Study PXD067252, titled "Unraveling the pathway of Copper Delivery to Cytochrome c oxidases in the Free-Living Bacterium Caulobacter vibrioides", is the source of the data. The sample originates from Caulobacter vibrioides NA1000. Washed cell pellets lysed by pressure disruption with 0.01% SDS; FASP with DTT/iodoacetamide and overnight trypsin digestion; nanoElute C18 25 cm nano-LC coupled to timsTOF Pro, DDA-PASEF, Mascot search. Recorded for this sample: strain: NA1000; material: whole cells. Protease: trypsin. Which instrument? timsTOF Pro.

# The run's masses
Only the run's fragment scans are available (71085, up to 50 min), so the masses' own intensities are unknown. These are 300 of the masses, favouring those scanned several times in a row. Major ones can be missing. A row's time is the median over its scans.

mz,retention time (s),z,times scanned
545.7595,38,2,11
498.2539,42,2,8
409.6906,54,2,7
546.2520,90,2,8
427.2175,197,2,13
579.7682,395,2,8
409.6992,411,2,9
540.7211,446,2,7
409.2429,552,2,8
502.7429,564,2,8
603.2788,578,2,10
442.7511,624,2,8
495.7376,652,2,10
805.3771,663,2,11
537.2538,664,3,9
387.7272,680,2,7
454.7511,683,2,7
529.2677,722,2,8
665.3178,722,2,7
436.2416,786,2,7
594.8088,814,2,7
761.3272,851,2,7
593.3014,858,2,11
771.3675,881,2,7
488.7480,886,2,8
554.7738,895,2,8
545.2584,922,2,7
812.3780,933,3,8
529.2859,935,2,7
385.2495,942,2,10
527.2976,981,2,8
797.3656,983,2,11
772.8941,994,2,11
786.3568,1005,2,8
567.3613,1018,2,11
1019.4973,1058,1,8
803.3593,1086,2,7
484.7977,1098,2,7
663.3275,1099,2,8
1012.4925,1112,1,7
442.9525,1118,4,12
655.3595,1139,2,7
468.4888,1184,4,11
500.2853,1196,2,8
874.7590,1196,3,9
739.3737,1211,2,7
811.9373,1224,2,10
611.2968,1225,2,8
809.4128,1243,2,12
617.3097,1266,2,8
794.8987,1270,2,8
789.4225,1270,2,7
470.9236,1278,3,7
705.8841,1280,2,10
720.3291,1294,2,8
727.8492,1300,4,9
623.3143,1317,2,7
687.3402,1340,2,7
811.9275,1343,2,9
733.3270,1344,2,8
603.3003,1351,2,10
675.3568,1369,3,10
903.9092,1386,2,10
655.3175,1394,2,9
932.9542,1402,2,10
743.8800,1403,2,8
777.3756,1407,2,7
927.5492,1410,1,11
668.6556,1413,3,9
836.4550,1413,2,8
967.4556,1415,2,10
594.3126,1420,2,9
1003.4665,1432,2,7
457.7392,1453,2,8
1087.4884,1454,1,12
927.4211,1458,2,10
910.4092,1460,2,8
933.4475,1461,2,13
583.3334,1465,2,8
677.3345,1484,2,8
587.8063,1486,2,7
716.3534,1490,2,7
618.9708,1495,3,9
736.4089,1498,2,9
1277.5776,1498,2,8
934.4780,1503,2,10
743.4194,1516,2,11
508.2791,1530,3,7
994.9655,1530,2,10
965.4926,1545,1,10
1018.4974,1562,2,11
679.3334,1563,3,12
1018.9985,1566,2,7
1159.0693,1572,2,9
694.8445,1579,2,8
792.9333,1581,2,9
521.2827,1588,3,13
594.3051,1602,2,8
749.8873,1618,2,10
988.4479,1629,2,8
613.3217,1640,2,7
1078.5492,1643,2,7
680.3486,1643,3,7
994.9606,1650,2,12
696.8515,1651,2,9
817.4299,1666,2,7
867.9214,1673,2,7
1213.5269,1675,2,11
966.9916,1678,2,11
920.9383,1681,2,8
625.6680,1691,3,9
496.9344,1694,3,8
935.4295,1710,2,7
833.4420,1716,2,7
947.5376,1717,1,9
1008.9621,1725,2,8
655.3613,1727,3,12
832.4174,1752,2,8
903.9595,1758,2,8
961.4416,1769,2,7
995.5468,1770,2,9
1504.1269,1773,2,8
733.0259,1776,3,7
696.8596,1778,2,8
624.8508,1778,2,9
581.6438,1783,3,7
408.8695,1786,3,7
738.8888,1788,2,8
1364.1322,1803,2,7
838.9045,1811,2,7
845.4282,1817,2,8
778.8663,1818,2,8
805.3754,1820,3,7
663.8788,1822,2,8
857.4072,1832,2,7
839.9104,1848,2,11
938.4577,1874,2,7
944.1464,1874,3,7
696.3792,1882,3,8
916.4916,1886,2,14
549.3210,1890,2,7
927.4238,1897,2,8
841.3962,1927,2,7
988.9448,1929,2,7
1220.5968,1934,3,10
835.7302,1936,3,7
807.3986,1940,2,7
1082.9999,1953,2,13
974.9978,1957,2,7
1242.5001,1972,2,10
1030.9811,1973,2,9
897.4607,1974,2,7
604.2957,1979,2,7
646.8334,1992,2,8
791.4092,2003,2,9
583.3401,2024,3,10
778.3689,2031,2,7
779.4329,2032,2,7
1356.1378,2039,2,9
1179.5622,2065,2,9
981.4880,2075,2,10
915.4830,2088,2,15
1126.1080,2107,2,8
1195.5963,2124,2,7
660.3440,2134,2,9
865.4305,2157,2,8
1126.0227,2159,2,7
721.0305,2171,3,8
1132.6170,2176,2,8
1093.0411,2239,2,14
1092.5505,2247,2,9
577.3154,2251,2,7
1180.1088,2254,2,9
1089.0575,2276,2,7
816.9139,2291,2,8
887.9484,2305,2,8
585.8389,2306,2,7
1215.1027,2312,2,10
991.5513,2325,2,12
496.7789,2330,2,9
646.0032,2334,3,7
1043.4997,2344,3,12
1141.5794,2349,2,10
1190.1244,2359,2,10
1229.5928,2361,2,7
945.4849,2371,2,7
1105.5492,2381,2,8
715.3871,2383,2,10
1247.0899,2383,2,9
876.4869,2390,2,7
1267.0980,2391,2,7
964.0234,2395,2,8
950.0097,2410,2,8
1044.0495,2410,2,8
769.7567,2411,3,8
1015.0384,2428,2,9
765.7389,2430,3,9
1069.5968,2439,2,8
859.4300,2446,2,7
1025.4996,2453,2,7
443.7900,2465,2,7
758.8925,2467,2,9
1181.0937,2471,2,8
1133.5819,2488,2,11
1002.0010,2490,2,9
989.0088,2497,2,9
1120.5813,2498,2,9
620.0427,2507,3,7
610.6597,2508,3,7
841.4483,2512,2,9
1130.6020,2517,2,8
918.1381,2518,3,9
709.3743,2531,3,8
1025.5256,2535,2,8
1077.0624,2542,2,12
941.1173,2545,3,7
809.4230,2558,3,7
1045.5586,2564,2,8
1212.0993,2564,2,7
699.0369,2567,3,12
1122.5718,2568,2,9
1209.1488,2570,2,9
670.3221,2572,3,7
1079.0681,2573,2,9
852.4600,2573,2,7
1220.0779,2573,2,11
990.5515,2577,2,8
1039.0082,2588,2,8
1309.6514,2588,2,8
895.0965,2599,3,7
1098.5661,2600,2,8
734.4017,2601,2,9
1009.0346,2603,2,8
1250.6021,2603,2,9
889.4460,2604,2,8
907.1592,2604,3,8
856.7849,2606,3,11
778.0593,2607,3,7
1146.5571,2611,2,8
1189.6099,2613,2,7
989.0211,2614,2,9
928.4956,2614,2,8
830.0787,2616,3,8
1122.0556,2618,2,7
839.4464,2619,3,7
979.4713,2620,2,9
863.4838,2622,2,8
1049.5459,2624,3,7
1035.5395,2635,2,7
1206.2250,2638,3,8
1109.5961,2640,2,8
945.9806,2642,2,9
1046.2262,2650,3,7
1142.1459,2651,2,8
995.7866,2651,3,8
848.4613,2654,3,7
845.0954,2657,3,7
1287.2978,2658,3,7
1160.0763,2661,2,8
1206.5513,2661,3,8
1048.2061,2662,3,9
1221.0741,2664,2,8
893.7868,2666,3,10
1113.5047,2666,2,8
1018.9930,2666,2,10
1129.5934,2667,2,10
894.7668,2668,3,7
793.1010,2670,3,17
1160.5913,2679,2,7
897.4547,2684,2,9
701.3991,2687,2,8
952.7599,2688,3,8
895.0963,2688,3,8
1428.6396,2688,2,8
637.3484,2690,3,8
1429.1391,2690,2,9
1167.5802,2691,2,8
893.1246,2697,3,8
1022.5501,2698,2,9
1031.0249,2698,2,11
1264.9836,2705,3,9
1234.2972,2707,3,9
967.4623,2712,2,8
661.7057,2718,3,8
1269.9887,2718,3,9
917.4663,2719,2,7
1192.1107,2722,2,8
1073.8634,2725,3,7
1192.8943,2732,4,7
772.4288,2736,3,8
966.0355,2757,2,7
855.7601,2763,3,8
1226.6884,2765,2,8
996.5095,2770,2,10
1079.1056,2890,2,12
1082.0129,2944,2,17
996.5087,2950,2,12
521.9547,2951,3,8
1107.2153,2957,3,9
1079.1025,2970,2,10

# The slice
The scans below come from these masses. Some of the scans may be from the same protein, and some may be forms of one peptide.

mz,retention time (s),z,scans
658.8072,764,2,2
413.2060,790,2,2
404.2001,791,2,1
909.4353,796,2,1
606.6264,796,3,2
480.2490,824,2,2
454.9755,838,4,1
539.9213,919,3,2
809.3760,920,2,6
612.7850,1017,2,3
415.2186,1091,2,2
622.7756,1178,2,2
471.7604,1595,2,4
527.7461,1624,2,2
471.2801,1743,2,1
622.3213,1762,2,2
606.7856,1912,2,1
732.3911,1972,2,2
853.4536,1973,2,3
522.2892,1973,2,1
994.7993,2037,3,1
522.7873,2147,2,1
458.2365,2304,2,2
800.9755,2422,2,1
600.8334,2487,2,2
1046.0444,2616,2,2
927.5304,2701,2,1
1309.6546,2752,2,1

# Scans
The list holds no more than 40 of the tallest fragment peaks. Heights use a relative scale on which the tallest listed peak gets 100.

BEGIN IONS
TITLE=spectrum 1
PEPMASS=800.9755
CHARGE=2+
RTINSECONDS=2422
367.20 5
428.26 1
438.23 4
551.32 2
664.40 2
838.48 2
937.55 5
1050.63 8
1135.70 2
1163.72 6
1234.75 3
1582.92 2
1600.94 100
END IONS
Peak labels: 367.20 [y(3)]; 438.23 [y(4)]; 551.32 [y(5)]; 664.40 [y(6)]; 428.26 [b(4)]; 838.48 [b(8)]; 937.55 [b(9)]; 1050.63 [b(10)]; 1163.72 [b(11)]; 1234.75 [b(12)]; 1600.94 [prec]
What it could be: {"GLTRPELAVLLAYGK": "90%"}
Protein: NAD-specific glutamate dehydrogenase GdhZ (gdhZ, A0A0H3C571)

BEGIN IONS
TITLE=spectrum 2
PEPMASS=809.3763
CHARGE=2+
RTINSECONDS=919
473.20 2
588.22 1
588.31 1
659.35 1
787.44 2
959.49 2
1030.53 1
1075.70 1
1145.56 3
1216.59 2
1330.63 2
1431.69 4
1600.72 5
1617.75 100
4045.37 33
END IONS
Peak labels: 588.31 [y(5)]; 659.35 [y(6)]; 787.44 [y(7)]; 959.49 [y(9)]; 1030.53 [y(10)]; 1145.56 [y(11)]; 1216.59 [y(12)]; 1330.63 [y(13)]; 1431.69 [y(14)]; 473.20 [b(5)]; 588.22 [b(6)]; 1617.75 [prec]
What it could be: {"GETNADAGDKANDAIR": "90%"}
Protein: NAD-specific glutamate dehydrogenase GdhZ (gdhZ, A0A0H3C571)

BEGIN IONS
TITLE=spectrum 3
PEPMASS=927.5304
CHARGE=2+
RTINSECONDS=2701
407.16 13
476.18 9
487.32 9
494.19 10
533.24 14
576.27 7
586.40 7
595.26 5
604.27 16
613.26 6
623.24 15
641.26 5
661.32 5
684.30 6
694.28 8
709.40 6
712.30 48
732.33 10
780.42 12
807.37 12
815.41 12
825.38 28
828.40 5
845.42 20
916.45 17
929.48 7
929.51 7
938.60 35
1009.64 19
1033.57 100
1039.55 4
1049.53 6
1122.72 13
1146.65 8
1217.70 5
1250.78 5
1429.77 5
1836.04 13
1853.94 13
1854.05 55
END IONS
Peak labels: 487.32 [y(5)]; 586.40 [y(6)]; 938.60 [y(10)]; 1009.64 [y(11)]; 1122.72 [y(12)]; 1250.78 [y(13)]; 533.24 [b(6)]; 604.27 [b(7)]; 732.33 [b(8)]; 845.42 [b(9)]; 916.45 [b(10)]; 828.40 [b(9)-NH3]; 1854.05 [prec]
What it could be: {"AFGEGAAQLAPAALVVGIAK": "90%"}
Protein: Short-chain fatty acids transporter (CCNA_00614, A0A0H3C552)

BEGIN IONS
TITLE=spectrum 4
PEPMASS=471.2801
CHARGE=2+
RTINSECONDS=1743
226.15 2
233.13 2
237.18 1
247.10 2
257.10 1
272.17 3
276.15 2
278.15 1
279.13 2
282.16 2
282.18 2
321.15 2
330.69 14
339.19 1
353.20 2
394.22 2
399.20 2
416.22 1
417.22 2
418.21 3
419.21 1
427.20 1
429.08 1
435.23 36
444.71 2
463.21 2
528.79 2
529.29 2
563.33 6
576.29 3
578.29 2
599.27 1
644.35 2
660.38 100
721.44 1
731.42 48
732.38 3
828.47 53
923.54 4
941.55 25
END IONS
Peak labels: 435.23 [y(3)]; 563.33 [y(4)]; 660.38 [y(5)]; 330.69 [y(5)++]; 731.42 [y(6)]; 828.47 [y(7)]; 282.18 [b(3)]; 417.22 [y(3)-H2O]; 418.21 [y(3)-NH3]; 941.55 [prec]
What it could be: {"LPAPKPYR": "99%"}
Protein: NAD-specific glutamate dehydrogenase GdhZ (gdhZ, A0A0H3C571)

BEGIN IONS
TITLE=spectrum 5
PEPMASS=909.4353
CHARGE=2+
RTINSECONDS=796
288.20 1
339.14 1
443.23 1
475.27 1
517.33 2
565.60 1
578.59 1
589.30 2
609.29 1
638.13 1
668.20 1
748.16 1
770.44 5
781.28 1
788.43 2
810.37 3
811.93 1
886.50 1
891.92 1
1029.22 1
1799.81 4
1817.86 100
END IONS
Peak labels: 288.20 [y(2)]; 589.30 [y(5)]; 788.43 [y(7)]; 609.29 [y(12)++]; 1817.86 [prec]
What it could be: {"AKGETNADAGDKAN[Deamidated]DAIR": "55%"}
Protein: NAD-specific glutamate dehydrogenase GdhZ (gdhZ, A0A0H3C571), if the peptide is right

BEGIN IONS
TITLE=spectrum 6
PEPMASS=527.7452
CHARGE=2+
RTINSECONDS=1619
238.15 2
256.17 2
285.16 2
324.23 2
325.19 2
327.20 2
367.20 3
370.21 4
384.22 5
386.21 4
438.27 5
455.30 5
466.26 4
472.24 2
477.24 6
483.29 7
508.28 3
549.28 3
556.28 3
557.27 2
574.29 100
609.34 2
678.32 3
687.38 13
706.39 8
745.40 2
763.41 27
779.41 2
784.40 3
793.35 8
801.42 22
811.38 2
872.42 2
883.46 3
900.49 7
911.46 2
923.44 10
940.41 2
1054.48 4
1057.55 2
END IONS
Peak labels: 508.28 [y(4)]; 609.34 [y(5)]; 706.39 [y(6)]; 763.41 [y(7)]; 923.44 [y(8)]; 793.35 [b(7)]; 745.40 [y(7)-H2O]; 1054.48 [prec]
What it could be: {"MC[Carbamidomethyl]GPTFVSR": "99%"}
Protein: NAD-specific glutamate dehydrogenase GdhZ (gdhZ, A0A0H3C571)

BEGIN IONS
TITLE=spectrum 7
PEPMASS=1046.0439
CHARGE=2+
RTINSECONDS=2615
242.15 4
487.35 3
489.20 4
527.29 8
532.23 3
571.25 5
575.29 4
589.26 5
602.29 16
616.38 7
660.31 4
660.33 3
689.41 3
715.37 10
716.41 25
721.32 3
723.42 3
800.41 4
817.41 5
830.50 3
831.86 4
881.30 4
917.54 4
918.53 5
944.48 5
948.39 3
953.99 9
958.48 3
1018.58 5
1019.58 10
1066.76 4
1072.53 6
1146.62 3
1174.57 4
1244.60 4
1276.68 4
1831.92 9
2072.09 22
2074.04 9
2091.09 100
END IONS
Peak labels: 616.38 [y(5)]; 830.50 [y(7)]; 917.54 [y(8)]; 1018.58 [y(9)]; 1146.62 [y(10)]; 602.29 [b(5)]; 715.37 [b(6)]; 1174.57 [b(10)]; 1831.92 [b(16)]; 2091.09 [prec]
What it could be: {"LIEDMLTEQTSITQ[Deamidated]QVLK": "30%", "LIEDMLTEQTSITQQ[Deamidated]VLK": "25%"}
Positional isomers that this scan does not fully resolve.
Protein: NAD-specific glutamate dehydrogenase GdhZ (gdhZ, A0A0H3C571), if the peptide is right

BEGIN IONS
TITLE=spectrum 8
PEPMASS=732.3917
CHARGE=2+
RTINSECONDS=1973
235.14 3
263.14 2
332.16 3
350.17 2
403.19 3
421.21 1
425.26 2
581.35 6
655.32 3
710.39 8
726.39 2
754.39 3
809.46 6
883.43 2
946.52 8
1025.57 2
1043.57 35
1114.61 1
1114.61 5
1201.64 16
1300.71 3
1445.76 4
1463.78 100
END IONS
Peak labels: 425.26 [y(3)]; 581.35 [y(5)]; 710.39 [y(6)]; 809.46 [y(7)]; 946.52 [y(8)]; 1043.57 [y(9)]; 1114.61 [y(10)]; 1201.64 [y(11)]; 1300.71 [y(12)]; 263.14 [b(2)]; 350.17 [b(3)]; 421.21 [b(4)]; 655.32 [b(6)]; 754.39 [b(7)]; 883.43 [b(8)]; 1025.57 [y(9)-H2O]; 332.16 [b(3)-H2O]; 403.19 [b(4)-H2O]; 235.14 [a(2)]; 726.39 [a(7)]; 1463.78 [prec]
What it could be: {"YVSAPHVEGVHLR": "99%"}
Protein: NAD-specific glutamate dehydrogenase GdhZ (gdhZ, A0A0H3C571)

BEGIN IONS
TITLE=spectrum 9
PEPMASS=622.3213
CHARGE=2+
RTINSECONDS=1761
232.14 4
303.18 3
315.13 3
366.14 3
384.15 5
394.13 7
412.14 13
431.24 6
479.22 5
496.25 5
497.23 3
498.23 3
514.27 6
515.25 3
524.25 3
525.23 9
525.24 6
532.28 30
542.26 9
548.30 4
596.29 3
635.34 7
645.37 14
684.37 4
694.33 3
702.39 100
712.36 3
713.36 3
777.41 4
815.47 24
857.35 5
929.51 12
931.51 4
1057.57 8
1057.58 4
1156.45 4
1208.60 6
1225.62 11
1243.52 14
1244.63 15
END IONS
Peak labels: 232.14 [y(2)]; 303.18 [y(3)]; 431.24 [y(4)]; 532.28 [y(5)]; 645.37 [y(6)]; 702.39 [y(7)]; 815.47 [y(8)]; 929.51 [y(9)]; 1057.57 [y(11)]; 315.13 [b(4)]; 542.26 [b(6)]; 712.36 [b(8)]; 684.37 [y(7)-H2O]; 412.14 [b(5)-NH3]; 525.23 [b(6)-NH3]
What it could be: {"GEGANLGLTQAGR": "99%"}
Protein: NAD-specific glutamate dehydrogenase GdhZ (gdhZ, A0A0H3C571)

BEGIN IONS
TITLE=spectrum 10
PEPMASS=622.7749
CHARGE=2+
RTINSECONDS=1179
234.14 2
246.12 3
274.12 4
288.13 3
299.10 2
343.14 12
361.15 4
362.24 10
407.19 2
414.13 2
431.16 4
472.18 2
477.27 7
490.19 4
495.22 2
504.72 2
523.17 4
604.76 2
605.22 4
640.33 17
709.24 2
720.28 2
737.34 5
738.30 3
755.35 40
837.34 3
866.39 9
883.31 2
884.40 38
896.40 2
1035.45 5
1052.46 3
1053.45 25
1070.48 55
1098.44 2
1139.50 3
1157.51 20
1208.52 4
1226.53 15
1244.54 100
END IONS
Peak labels: 234.14 [y(2)]; 362.24 [y(3)]; 477.27 [y(4)]; 640.33 [y(5)]; 755.35 [y(6)]; 884.40 [y(7)]; 1070.48 [y(8)]; 1157.51 [y(9)]; 361.15 [b(3)]; 490.19 [b(4)]; 605.22 [b(5)]; 883.31 [b(7)]; 1098.44 [b(9)]; 737.34 [y(6)-H2O]; 866.39 [y(7)-H2O]; 1052.46 [y(8)-H2O]; 1053.45 [y(8)-NH3]; 1139.50 [y(9)-H2O]; 343.14 [b(3)-H2O]; 472.18 [b(4)-H2O]; 1244.54 [prec]; 246.12 [internal SW-CO]; 274.12 [internal SW]; 407.19 [internal YDK]; 431.16 [internal WED]; 523.17 [internal EDYD]
What it could be: {"SSWEDYDKSK": "99%"}
Protein: NAD-specific glutamate dehydrogenase GdhZ (gdhZ, A0A0H3C571)

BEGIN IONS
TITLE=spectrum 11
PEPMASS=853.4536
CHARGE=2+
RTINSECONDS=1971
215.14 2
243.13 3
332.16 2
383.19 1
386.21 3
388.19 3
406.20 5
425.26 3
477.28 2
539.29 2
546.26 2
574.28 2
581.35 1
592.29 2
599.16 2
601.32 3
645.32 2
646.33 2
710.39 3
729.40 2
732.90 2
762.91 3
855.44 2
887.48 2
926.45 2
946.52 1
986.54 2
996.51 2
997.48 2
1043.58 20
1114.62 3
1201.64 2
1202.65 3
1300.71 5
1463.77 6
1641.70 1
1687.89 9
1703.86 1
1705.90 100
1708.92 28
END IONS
Compared with scan 8, the neutral mass is about 242.12 Da heavier. Shared peaks include that scan's y(3), y(5), y(6), y(8), y(9), y(10), y(11) and y(12). Shifted by that mass: that scan's b(3) to 592.29 (b(5) here), b(7) to 996.51 (b(9) here).
Peak labels: 425.26 [y(3)]; 581.35 [y(5)]; 710.39 [y(6)]; 946.52 [y(8)]; 1043.58 [y(9)]; 1114.62 [y(10)]; 1201.64 [y(11)]; 601.32 [y(11)++]; 1300.71 [y(12)]; 1463.77 [y(13)]; 243.13 [b(2)]; 406.20 [b(3)]; 592.29 [b(5)]; 996.51 [b(9)]; 388.19 [b(3)-H2O]; 574.28 [b(5)-H2O]; 645.32 [b(6)-H2O]; 215.14 [a(2)]; 1705.90 [prec]
What it could be: {"EIYVSAPHVEGVHLR": "99%"}
Protein: NAD-specific glutamate dehydrogenase GdhZ (gdhZ, A0A0H3C571)

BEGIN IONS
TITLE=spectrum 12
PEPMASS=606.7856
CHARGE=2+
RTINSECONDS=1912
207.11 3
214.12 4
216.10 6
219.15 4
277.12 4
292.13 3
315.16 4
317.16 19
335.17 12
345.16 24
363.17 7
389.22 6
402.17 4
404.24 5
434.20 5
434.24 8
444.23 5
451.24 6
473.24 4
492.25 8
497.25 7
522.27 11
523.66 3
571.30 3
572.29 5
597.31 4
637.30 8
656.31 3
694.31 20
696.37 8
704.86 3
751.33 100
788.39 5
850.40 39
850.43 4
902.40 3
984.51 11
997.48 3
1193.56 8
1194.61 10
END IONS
Peak labels: 451.24 [y(3)]; 522.27 [y(4)]; 637.30 [y(5)]; 694.31 [y(6)]; 751.33 [y(7)]; 850.40 [y(8)]; 997.48 [y(9)]; 216.10 [b(3)]; 363.17 [b(4)]; 434.20 [y(3)-NH3]; 345.16 [b(4)-H2O]; 444.23 [b(5)-H2O]; 335.17 [a(4)]
What it could be: {"AGSFVGGDAFER": "99%"}
Protein: NAD-specific glutamate dehydrogenase GdhZ (gdhZ, A0A0H3C571)

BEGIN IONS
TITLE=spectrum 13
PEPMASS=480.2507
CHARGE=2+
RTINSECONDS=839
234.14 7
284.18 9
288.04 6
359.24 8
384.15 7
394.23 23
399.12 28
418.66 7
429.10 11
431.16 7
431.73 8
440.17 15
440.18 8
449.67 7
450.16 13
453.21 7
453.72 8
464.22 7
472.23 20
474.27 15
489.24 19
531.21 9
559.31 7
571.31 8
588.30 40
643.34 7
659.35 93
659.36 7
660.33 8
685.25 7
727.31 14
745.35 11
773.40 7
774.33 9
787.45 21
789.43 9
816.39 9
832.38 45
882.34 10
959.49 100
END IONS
Against scan 2, this peptide measures about 658.25 Da lighter. The peaks in common include that scan's y(5), y(6) and y(7).
Peak labels: 359.24 [y(3)]; 474.27 [y(4)]; 588.30 [y(5)]; 659.35 [y(6)]; 787.45 [y(7)]; 394.23 [y(7)++]
What it could be: {"GDKANDAIR": "99%"}
Protein: NAD-specific glutamate dehydrogenase GdhZ (gdhZ, A0A0H3C571)

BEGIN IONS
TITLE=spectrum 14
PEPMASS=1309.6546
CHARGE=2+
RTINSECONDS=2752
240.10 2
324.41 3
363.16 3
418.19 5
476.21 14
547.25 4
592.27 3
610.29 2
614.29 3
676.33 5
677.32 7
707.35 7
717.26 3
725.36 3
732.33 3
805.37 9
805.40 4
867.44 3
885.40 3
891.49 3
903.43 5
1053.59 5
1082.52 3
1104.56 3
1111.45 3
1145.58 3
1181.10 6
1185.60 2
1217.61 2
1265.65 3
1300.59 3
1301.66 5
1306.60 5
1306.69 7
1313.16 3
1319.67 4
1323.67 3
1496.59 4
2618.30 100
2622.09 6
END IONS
Peak labels: 476.21 [y(4)]; 676.33 [y(6)]; 805.37 [y(7)]; 1145.58 [y(21)++]; 1181.10 [y(22)++]; 240.10 [b(2)-H2O]; 610.29 [b(6)-H2O]; 885.40 [b(8)-H2O]; 2618.30 [prec]
What it could be: {"EQAEAVQFSIVEALQAVESLDADR": "90%"}
Protein: NAD-specific glutamate dehydrogenase GdhZ (gdhZ, A0A0H3C571)

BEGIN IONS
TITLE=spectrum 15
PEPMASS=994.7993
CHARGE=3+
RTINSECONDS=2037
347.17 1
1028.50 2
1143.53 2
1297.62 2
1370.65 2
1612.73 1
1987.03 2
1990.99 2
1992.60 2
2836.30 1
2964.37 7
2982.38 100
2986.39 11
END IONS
Peak labels: 1028.50 [y(9)]; 1143.53 [y(10)]; 1370.65 [y(13)]; 347.17 [b(3)]; 1612.73 [b(16)]; 2836.30 [b(28)]; 2982.38 [prec]
What it could be: {"FAQAGGHINTDAIDNSAGVDSSDHEVNIK": "60%"}
Protein: NAD-specific glutamate dehydrogenase GdhZ (gdhZ, A0A0H3C571), if the peptide is right

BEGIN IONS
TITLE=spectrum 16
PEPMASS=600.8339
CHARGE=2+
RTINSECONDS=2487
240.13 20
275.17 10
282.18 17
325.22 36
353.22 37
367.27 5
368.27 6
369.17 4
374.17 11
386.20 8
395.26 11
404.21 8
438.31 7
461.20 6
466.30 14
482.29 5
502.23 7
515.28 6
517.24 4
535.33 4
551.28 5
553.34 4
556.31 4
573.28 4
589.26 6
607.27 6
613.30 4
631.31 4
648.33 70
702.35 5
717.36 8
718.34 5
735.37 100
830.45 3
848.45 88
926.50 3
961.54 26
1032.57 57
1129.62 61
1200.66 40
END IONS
Peak labels: 275.17 [y(2)]; 404.21 [y(3)]; 551.28 [y(4)]; 648.33 [y(5)]; 735.37 [y(6)]; 848.45 [y(7)]; 961.54 [y(8)]; 1032.57 [y(9)]; 1129.62 [y(10)]; 240.13 [b(3)]; 353.22 [b(4)]; 466.30 [b(5)]; 553.34 [b(6)]; 926.50 [b(9)]; 386.20 [y(3)-H2O]; 631.31 [y(5)-NH3]; 717.36 [y(6)-H2O]; 718.34 [y(6)-NH3]; 830.45 [y(7)-H2O]; 556.31 [y(10)-H2O++]; 535.33 [b(6)-H2O]; 325.22 [a(4)]; 438.31 [a(5)]; 1200.66 [prec]; 282.18 [internal PAI]; 374.17 [internal PFE]; 395.26 [internal PAIL]; 461.20 [internal SPFE]; 482.29 [internal PAILS]; 502.23 [internal PFEQ]
What it could be: {"APAILSPFEQK": "99%"}
Protein: NAD-specific glutamate dehydrogenase GdhZ (gdhZ, A0A0H3C571)

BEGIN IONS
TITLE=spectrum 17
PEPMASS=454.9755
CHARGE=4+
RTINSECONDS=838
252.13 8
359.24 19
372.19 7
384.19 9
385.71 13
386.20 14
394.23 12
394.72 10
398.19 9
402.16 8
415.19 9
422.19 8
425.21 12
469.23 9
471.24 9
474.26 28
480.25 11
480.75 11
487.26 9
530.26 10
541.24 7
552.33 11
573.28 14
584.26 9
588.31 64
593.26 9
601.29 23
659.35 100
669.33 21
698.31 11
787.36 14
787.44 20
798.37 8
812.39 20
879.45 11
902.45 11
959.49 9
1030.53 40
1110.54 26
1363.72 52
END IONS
Relative to scan 2, the neutral mass is about 199.13 Da heavier. Recurring here: that scan's y(5), y(6), y(7), y(9) and y(10). Moved by the same mass: scan 2's b(6) to 787.36 (b(8) here).
Peak labels: 359.24 [y(3)]; 474.26 [y(4)]; 588.31 [y(5)]; 659.35 [y(6)]; 787.44 [y(7)]; 394.23 [y(7)++]; 902.45 [y(8)]; 959.49 [y(9)]; 480.25 [y(9)++]; 1030.53 [y(10)]; 573.28 [y(11)++]; 386.20 [b(4)]; 487.26 [b(5)]; 601.29 [b(6)]; 787.36 [b(8)]; 385.71 [y(7)-NH3++]; 471.24 [y(9)-H2O++]; 469.23 [b(5)-H2O]; 584.26 [b(6)-NH3]; 372.19 [internal AGDK]; 480.75 [y(9)++ iso1]
What it could be: {"AKGETNADAGDKANDAIR": "99%"}
Protein: NAD-specific glutamate dehydrogenase GdhZ (gdhZ, A0A0H3C571)

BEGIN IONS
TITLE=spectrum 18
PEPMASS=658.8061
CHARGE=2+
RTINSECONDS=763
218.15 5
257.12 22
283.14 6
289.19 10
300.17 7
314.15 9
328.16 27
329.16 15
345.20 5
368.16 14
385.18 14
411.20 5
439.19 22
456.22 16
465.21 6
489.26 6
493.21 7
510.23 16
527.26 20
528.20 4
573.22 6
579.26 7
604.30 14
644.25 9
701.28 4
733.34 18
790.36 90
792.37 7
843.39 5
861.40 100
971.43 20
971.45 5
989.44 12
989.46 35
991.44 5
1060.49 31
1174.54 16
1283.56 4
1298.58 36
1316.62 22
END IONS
Peak labels: 218.15 [y(2)]; 289.19 [y(3)]; 489.26 [y(5)]; 604.30 [y(6)]; 733.34 [y(7)]; 790.36 [y(8)]; 861.40 [y(9)]; 989.46 [y(10)]; 1060.49 [y(11)]; 1174.54 [y(12)]; 257.12 [b(3)]; 328.16 [b(4)]; 456.22 [b(5)]; 527.26 [b(6)]; 843.39 [y(9)-H2O]; 971.45 [y(10)-H2O]; 579.26 [y(12)-NH3++]; 439.19 [b(5)-NH3]; 510.23 [b(6)-NH3]; 300.17 [a(4)]; 314.15 [internal NAQ]; 385.18 [internal ANAQ]
What it could be: {"AANAQAGEDEAAAK": "99%"}
Protein: NAD-specific glutamate dehydrogenase GdhZ (gdhZ, A0A0H3C571)

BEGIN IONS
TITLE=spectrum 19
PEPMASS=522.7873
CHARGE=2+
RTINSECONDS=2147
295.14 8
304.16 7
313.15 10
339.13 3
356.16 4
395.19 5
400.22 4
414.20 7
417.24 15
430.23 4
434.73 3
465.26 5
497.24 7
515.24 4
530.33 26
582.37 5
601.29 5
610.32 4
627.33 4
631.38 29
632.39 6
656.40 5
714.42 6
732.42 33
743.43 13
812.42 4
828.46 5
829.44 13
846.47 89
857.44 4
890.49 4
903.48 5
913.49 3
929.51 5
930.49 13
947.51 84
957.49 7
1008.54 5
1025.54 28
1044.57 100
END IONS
Peak labels: 304.16 [y(2)]; 417.24 [y(3)]; 530.33 [y(4)]; 631.38 [y(5)]; 732.42 [y(6)]; 846.47 [y(7)]; 947.51 [y(8)]; 313.15 [b(3)]; 414.20 [b(4)]; 515.24 [b(5)]; 400.22 [y(3)-NH3]; 714.42 [y(6)-H2O]; 828.46 [y(7)-H2O]; 829.44 [y(7)-NH3]; 930.49 [y(8)-NH3]; 465.26 [y(8)-H2O++]; 295.14 [b(3)-H2O]; 497.24 [b(5)-H2O]; 610.32 [b(6)-H2O]; 1044.57 [prec]; 430.23 [internal NTTL]
What it could be: {"PTNTTLLER": "99%"}
Protein: NAD-specific glutamate dehydrogenase GdhZ (gdhZ, A0A0H3C571)

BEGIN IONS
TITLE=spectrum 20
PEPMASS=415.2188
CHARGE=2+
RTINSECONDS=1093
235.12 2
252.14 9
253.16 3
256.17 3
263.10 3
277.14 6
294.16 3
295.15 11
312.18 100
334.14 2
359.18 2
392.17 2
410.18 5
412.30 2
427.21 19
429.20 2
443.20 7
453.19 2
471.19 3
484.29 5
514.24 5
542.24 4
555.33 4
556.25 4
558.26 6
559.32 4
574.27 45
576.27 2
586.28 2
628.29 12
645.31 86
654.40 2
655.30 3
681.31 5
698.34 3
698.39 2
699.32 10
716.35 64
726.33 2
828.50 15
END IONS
Peak labels: 312.18 [y(2)]; 427.21 [y(3)]; 574.27 [y(4)]; 645.31 [y(5)]; 716.35 [y(6)]; 256.17 [b(3)]; 295.15 [y(2)-NH3]; 410.18 [y(3)-NH3]; 628.29 [y(5)-NH3]; 699.32 [y(6)-NH3]
What it could be: {"LAAFDHR": "99%"}
Protein: NAD-specific glutamate dehydrogenase GdhZ (gdhZ, A0A0H3C571)

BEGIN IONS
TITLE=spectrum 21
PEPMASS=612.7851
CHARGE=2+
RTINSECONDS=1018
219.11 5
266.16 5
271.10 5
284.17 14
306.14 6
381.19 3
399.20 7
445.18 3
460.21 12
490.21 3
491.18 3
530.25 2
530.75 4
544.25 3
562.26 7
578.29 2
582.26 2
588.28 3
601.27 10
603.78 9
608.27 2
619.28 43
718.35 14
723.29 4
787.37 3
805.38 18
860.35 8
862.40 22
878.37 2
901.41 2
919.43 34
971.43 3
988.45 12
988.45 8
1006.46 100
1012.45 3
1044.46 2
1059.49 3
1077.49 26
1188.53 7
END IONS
Peak labels: 284.17 [y(2)]; 399.20 [y(3)]; 562.26 [y(4)]; 619.28 [y(5)]; 718.35 [y(6)]; 805.38 [y(7)]; 862.40 [y(8)]; 919.43 [y(9)]; 460.21 [y(9)++]; 1006.46 [y(10)]; 1077.49 [y(11)]; 219.11 [b(2)]; 306.14 [b(3)]; 266.16 [y(2)-H2O]; 381.19 [y(3)-H2O]; 544.25 [y(4)-H2O]; 601.27 [y(5)-H2O]; 787.37 [y(7)-H2O]; 901.41 [y(9)-H2O]; 988.45 [y(10)-H2O]; 1059.49 [y(11)-H2O]; 530.25 [y(11)-H2O++]; 588.28 [b(7)-H2O]; 603.78 [prec-H2O++]
What it could be: {"FASGGSVGYDHK": "99%"}
Protein: NAD-specific glutamate dehydrogenase GdhZ (gdhZ, A0A0H3C571)

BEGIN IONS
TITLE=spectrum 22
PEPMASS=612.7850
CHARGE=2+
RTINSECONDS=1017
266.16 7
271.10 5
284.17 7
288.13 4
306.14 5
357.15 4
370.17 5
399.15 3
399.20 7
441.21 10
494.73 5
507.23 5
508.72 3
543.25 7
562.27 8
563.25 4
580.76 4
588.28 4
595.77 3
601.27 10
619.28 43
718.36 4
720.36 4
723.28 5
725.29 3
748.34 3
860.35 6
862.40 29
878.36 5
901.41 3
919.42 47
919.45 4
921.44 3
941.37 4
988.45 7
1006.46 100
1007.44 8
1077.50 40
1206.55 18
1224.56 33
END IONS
The same precursor as scan 21 and at about the same time. Shared peaks include scan 21's y(3), y(4), y(5), y(6), y(8), y(9), y(10) and y(11).
Peak labels: 284.17 [y(2)]; 399.20 [y(3)]; 562.27 [y(4)]; 619.28 [y(5)]; 718.36 [y(6)]; 862.40 [y(8)]; 919.42 [y(9)]; 1006.46 [y(10)]; 1077.50 [y(11)]; 507.23 [b(6)]; 266.16 [y(2)-H2O]; 601.27 [y(5)-H2O]; 901.41 [y(9)-H2O]; 988.45 [y(10)-H2O]; 494.73 [y(10)-H2O++]; 288.13 [b(3)-H2O]; 588.28 [b(7)-H2O]; 1224.56 [prec]
What it could be: {"FASGGSVGYDHK": "99%"}
Protein: NAD-specific glutamate dehydrogenase GdhZ (gdhZ, A0A0H3C571)

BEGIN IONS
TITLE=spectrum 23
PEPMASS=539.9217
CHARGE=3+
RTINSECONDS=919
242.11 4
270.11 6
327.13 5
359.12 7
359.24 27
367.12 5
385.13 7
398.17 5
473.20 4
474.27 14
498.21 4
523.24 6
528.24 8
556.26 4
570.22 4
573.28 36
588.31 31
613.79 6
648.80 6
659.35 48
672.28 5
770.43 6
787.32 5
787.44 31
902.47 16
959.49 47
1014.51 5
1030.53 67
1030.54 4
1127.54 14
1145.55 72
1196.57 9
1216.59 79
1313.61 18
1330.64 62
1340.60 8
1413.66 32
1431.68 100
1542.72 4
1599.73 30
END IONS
Same neutral mass as scan 2, at another charge and at about the same time. Shared peaks include that scan's y(6), y(7), y(9), y(10), y(11), y(12), y(13) and y(14).
Peak labels: 359.24 [y(3)]; 474.27 [y(4)]; 588.31 [y(5)]; 659.35 [y(6)]; 787.44 [y(7)]; 902.47 [y(8)]; 959.49 [y(9)]; 1030.53 [y(10)]; 1145.55 [y(11)]; 573.28 [y(11)++]; 1216.59 [y(12)]; 1330.64 [y(13)]; 1431.68 [y(14)]; 473.20 [b(5)]; 1127.54 [y(11)-H2O]; 1313.61 [y(13)-NH3]; 1413.66 [y(14)-H2O]; 1542.72 [y(15)-H2O]; 270.11 [b(3)-H2O]; 385.13 [b(4)-NH3]; 570.22 [b(6)-H2O]; 359.12 [internal DAGD]
What it could be: {"GETNADAGDKANDAIR": "99%"}
Protein: NAD-specific glutamate dehydrogenase GdhZ (gdhZ, A0A0H3C571)

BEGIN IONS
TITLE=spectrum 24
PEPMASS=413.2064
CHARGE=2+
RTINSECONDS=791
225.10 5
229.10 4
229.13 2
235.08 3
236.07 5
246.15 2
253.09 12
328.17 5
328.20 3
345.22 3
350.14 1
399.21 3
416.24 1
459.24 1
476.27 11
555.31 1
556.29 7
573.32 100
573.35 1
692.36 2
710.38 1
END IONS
Peak labels: 246.15 [y(2)]; 345.22 [y(3)]; 476.27 [y(4)]; 573.32 [y(5)]; 710.38 [y(6)]; 253.09 [b(2)]; 350.14 [b(3)]; 229.13 [y(2)-NH3]; 328.20 [y(3)-NH3]; 459.24 [y(4)-NH3]; 556.29 [y(5)-NH3]; 235.08 [b(2)-H2O]; 225.10 [a(2)]; 229.10 [internal PM]; 328.17 [internal PMV]; 399.21 [internal PMVA]
What it could be: {"DHPMVAR": "99%"}
Protein: NAD-specific glutamate dehydrogenase GdhZ (gdhZ, A0A0H3C571)

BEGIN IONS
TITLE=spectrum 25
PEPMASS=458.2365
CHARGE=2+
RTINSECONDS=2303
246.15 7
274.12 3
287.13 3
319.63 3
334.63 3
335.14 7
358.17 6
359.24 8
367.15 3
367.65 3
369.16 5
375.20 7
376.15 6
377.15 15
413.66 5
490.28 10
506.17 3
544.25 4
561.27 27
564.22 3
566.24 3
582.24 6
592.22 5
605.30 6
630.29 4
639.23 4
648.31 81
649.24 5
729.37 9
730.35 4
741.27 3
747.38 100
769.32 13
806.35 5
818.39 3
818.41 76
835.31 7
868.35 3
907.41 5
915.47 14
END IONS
Peak labels: 375.20 [y(3)]; 561.27 [y(4)]; 648.31 [y(5)]; 747.38 [y(6)]; 818.41 [y(7)]; 358.17 [y(3)-NH3]; 544.25 [y(4)-NH3]; 729.37 [y(6)-H2O]; 730.35 [y(6)-NH3]; 915.47 [prec]
What it could be: {"PAVSWAER": "99%"}
Protein: NAD-specific glutamate dehydrogenase GdhZ (gdhZ, A0A0H3C571)

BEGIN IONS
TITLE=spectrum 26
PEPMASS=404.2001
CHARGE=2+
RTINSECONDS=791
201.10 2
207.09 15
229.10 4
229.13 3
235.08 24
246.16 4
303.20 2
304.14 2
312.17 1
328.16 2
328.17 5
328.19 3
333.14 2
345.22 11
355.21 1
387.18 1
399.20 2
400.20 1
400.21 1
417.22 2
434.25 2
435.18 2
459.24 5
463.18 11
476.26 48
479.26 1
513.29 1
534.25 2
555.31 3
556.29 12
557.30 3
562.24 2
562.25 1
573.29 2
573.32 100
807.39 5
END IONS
Relative to scan 24, the neutral mass is about 18.01 Da lighter. Recurring here: scan 24's y(2), y(3), y(4) and y(5). Moved by the same mass: that scan's b(2) to 235.08.
Peak labels: 246.16 [y(2)]; 345.22 [y(3)]; 476.26 [y(4)]; 573.32 [y(5)]; 235.08 [b(2)]; 463.18 [b(4)]; 562.24 [b(5)]; 229.13 [y(2)-NH3]; 328.19 [y(3)-NH3]; 459.24 [y(4)-NH3]; 556.29 [y(5)-NH3]; 207.09 [a(2)]; 304.14 [a(3)]; 435.18 [a(4)]; 534.25 [a(5)]; 807.39 [prec]; 201.10 [internal PM-CO]; 229.10 [internal PM]; 328.17 [internal PMV]
What it could be: {"D[Dehydrated]HPMVAR": "90%"}
Protein: NAD-specific glutamate dehydrogenase GdhZ (gdhZ, A0A0H3C571)

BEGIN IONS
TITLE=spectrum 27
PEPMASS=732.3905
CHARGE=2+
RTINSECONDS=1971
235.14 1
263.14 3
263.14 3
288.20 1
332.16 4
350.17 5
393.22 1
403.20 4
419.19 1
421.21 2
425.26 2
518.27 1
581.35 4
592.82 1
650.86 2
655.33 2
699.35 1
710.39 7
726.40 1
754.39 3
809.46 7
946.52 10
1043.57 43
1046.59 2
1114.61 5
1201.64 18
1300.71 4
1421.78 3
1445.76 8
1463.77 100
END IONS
The same precursor as scan 8 and at about the same time. Recurring here: scan 8's y(5), y(6), y(7), y(8), y(9), y(10), y(11) and y(12).
Peak labels: 425.26 [y(3)]; 581.35 [y(5)]; 710.39 [y(6)]; 809.46 [y(7)]; 946.52 [y(8)]; 1043.57 [y(9)]; 1114.61 [y(10)]; 1201.64 [y(11)]; 1300.71 [y(12)]; 650.86 [y(12)++]; 263.14 [b(2)]; 350.17 [b(3)]; 421.21 [b(4)]; 518.27 [b(5)]; 655.33 [b(6)]; 754.39 [b(7)]; 592.82 [y(11)-NH3++]; 332.16 [b(3)-H2O]; 403.20 [b(4)-H2O]; 235.14 [a(2)]; 393.22 [a(4)]; 1463.77 [prec]
What it could be: {"YVSAPHVEGVHLR": "99%"}
Protein: NAD-specific glutamate dehydrogenase GdhZ (gdhZ, A0A0H3C571)

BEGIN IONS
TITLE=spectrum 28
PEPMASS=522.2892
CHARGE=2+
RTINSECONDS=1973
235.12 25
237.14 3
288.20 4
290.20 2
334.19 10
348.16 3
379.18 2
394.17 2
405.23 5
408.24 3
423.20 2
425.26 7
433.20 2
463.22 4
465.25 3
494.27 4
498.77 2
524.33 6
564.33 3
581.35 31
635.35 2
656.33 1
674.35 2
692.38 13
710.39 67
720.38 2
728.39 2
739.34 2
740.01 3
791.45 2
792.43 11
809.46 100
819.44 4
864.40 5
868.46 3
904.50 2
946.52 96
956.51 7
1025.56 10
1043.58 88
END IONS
Against scan 27, this peptide measures about 420.20 Da lighter. The peaks in common include scan 27's y(3), y(5), y(6), y(7) and y(8). Shifted by that mass: that scan's b(6) to 235.12 (b(2) here), b(7) to 334.19 (b(3) here).
Peak labels: 288.20 [y(2)]; 425.26 [y(3)]; 524.33 [y(4)]; 581.35 [y(5)]; 710.39 [y(6)]; 809.46 [y(7)]; 405.23 [y(7)++]; 946.52 [y(8)]; 235.12 [b(2)]; 334.19 [b(3)]; 463.22 [b(4)]; 408.24 [y(3)-NH3]; 564.33 [y(5)-NH3]; 692.38 [y(6)-H2O]; 791.45 [y(7)-H2O]; 792.43 [y(7)-NH3]; 465.25 [y(8)-NH3++]; 1043.58 [prec]; 237.14 [internal HV]; 423.20 [internal HVEG]
What it could be: {"PHVEGVHLR": "99%"}
Protein: NAD-specific glutamate dehydrogenase GdhZ (gdhZ, A0A0H3C571)

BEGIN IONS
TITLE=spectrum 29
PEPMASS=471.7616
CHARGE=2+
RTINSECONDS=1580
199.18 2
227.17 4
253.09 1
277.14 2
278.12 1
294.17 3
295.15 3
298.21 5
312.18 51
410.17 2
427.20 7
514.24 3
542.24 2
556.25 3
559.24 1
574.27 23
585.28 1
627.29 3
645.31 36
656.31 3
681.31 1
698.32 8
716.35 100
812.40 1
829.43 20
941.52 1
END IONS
Relative to scan 20, the neutral mass is about 113.09 Da heavier. Recurring here: scan 20's y(2), y(3), y(4), y(5) and y(6).
Peak labels: 312.18 [y(2)]; 427.20 [y(3)]; 574.27 [y(4)]; 645.31 [y(5)]; 716.35 [y(6)]; 829.43 [y(7)]; 227.17 [b(2)]; 298.21 [b(3)]; 294.17 [y(2)-H2O]; 295.15 [y(2)-NH3]; 410.17 [y(3)-NH3]; 812.40 [y(7)-NH3]; 199.18 [a(2)]; 253.09 [internal DH]
What it could be: {"LLAAFDHR": "99%"}
Protein: NAD-specific glutamate dehydrogenase GdhZ (gdhZ, A0A0H3C571)

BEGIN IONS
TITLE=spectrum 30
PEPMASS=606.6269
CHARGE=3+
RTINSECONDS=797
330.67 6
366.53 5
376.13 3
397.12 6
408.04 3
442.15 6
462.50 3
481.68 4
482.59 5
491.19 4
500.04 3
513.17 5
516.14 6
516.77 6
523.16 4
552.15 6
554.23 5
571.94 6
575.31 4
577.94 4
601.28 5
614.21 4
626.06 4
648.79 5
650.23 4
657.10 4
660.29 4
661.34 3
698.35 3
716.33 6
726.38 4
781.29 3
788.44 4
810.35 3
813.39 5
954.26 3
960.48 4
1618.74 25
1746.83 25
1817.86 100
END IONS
Peak labels: 330.67 [y(6)++]; 960.48 [y(9)]; 1618.74 [y(16)]; 1746.83 [y(17)]; 1817.86 [prec]
What it could be: {"AKGETNADAGDKAN[Deamidated]DAIR": "30%"}
Protein: NAD-specific glutamate dehydrogenase GdhZ (gdhZ, A0A0H3C571), if the peptide is right

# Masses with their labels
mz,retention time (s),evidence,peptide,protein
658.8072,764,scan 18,AANAQAGEDEAAAK,gdhZ
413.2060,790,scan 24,DHPMVAR,gdhZ
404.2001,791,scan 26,D[Dehydrated]HPMVAR,gdhZ
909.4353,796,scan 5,AKGETNADAGDKAN[Deamidated]DAIR (uncertain),"gdhZ, if the peptide is right"
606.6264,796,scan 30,AKGETNADAGDKAN[Deamidated]DAIR (only a guess),"gdhZ, if the peptide is right"
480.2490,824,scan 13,GDKANDAIR,gdhZ
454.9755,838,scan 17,AKGETNADAGDKANDAIR,gdhZ
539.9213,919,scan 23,GETNADAGDKANDAIR,gdhZ
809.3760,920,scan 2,GETNADAGDKANDAIR,gdhZ
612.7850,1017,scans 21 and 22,FASGGSVGYDHK,gdhZ
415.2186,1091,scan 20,LAAFDHR,gdhZ
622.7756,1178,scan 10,SSWEDYDKSK,gdhZ
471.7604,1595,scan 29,LLAAFDHR,gdhZ
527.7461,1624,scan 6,MC[Carbamidomethyl]GPTFVSR,gdhZ
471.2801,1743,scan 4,LPAPKPYR,gdhZ
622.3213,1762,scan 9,GEGANLGLTQAGR,gdhZ
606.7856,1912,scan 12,AGSFVGGDAFER,gdhZ
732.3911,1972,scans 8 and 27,YVSAPHVEGVHLR,gdhZ
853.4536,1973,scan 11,EIYVSAPHVEGVHLR,gdhZ
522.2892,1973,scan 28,PHVEGVHLR,gdhZ
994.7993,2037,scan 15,FAQAGGHINTDAIDNSAGVDSSDHEVNIK (uncertain),"gdhZ, if the peptide is right"
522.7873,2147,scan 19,PTNTTLLER,gdhZ
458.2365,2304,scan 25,PAVSWAER,gdhZ
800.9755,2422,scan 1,GLTRPELAVLLAYGK,gdhZ
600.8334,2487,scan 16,APAILSPFEQK,gdhZ
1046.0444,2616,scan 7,LIEDMLTEQTSITQ[Deamidated]QVLK (only a guess),"gdhZ, if the peptide is right"
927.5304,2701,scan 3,AFGEGAAQLAPAALVVGIAK,Short-chain fatty acids transporter (A0A0H3C552)
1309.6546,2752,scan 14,EQAEAVQFSIVEALQAVESLDADR,gdhZ

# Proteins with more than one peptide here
- Scans 1, 2, 4, 6, 8, 9, 10, 11, 12, 13, 14, 16, 17, 18, 19, 20, 21, 22, 23, 24, 25, 26, 27, 28 and 29: 21 peptides of NAD-specific glutamate dehydrogenase GdhZ (gdhZ, A0A0H3C571). These scans cover residues 679-685, 708-731, 773-795, 928-939, 993-1000, 1010-1017, 1026-1035, 1095-1112, 1124-1136, 1245-1253, 1259-1273, 1331-1339, 1430-1440, 1508-1519 and 1544-1557 of its 1607 residues. Scans 5, 7, 15 and 30 may belong here too.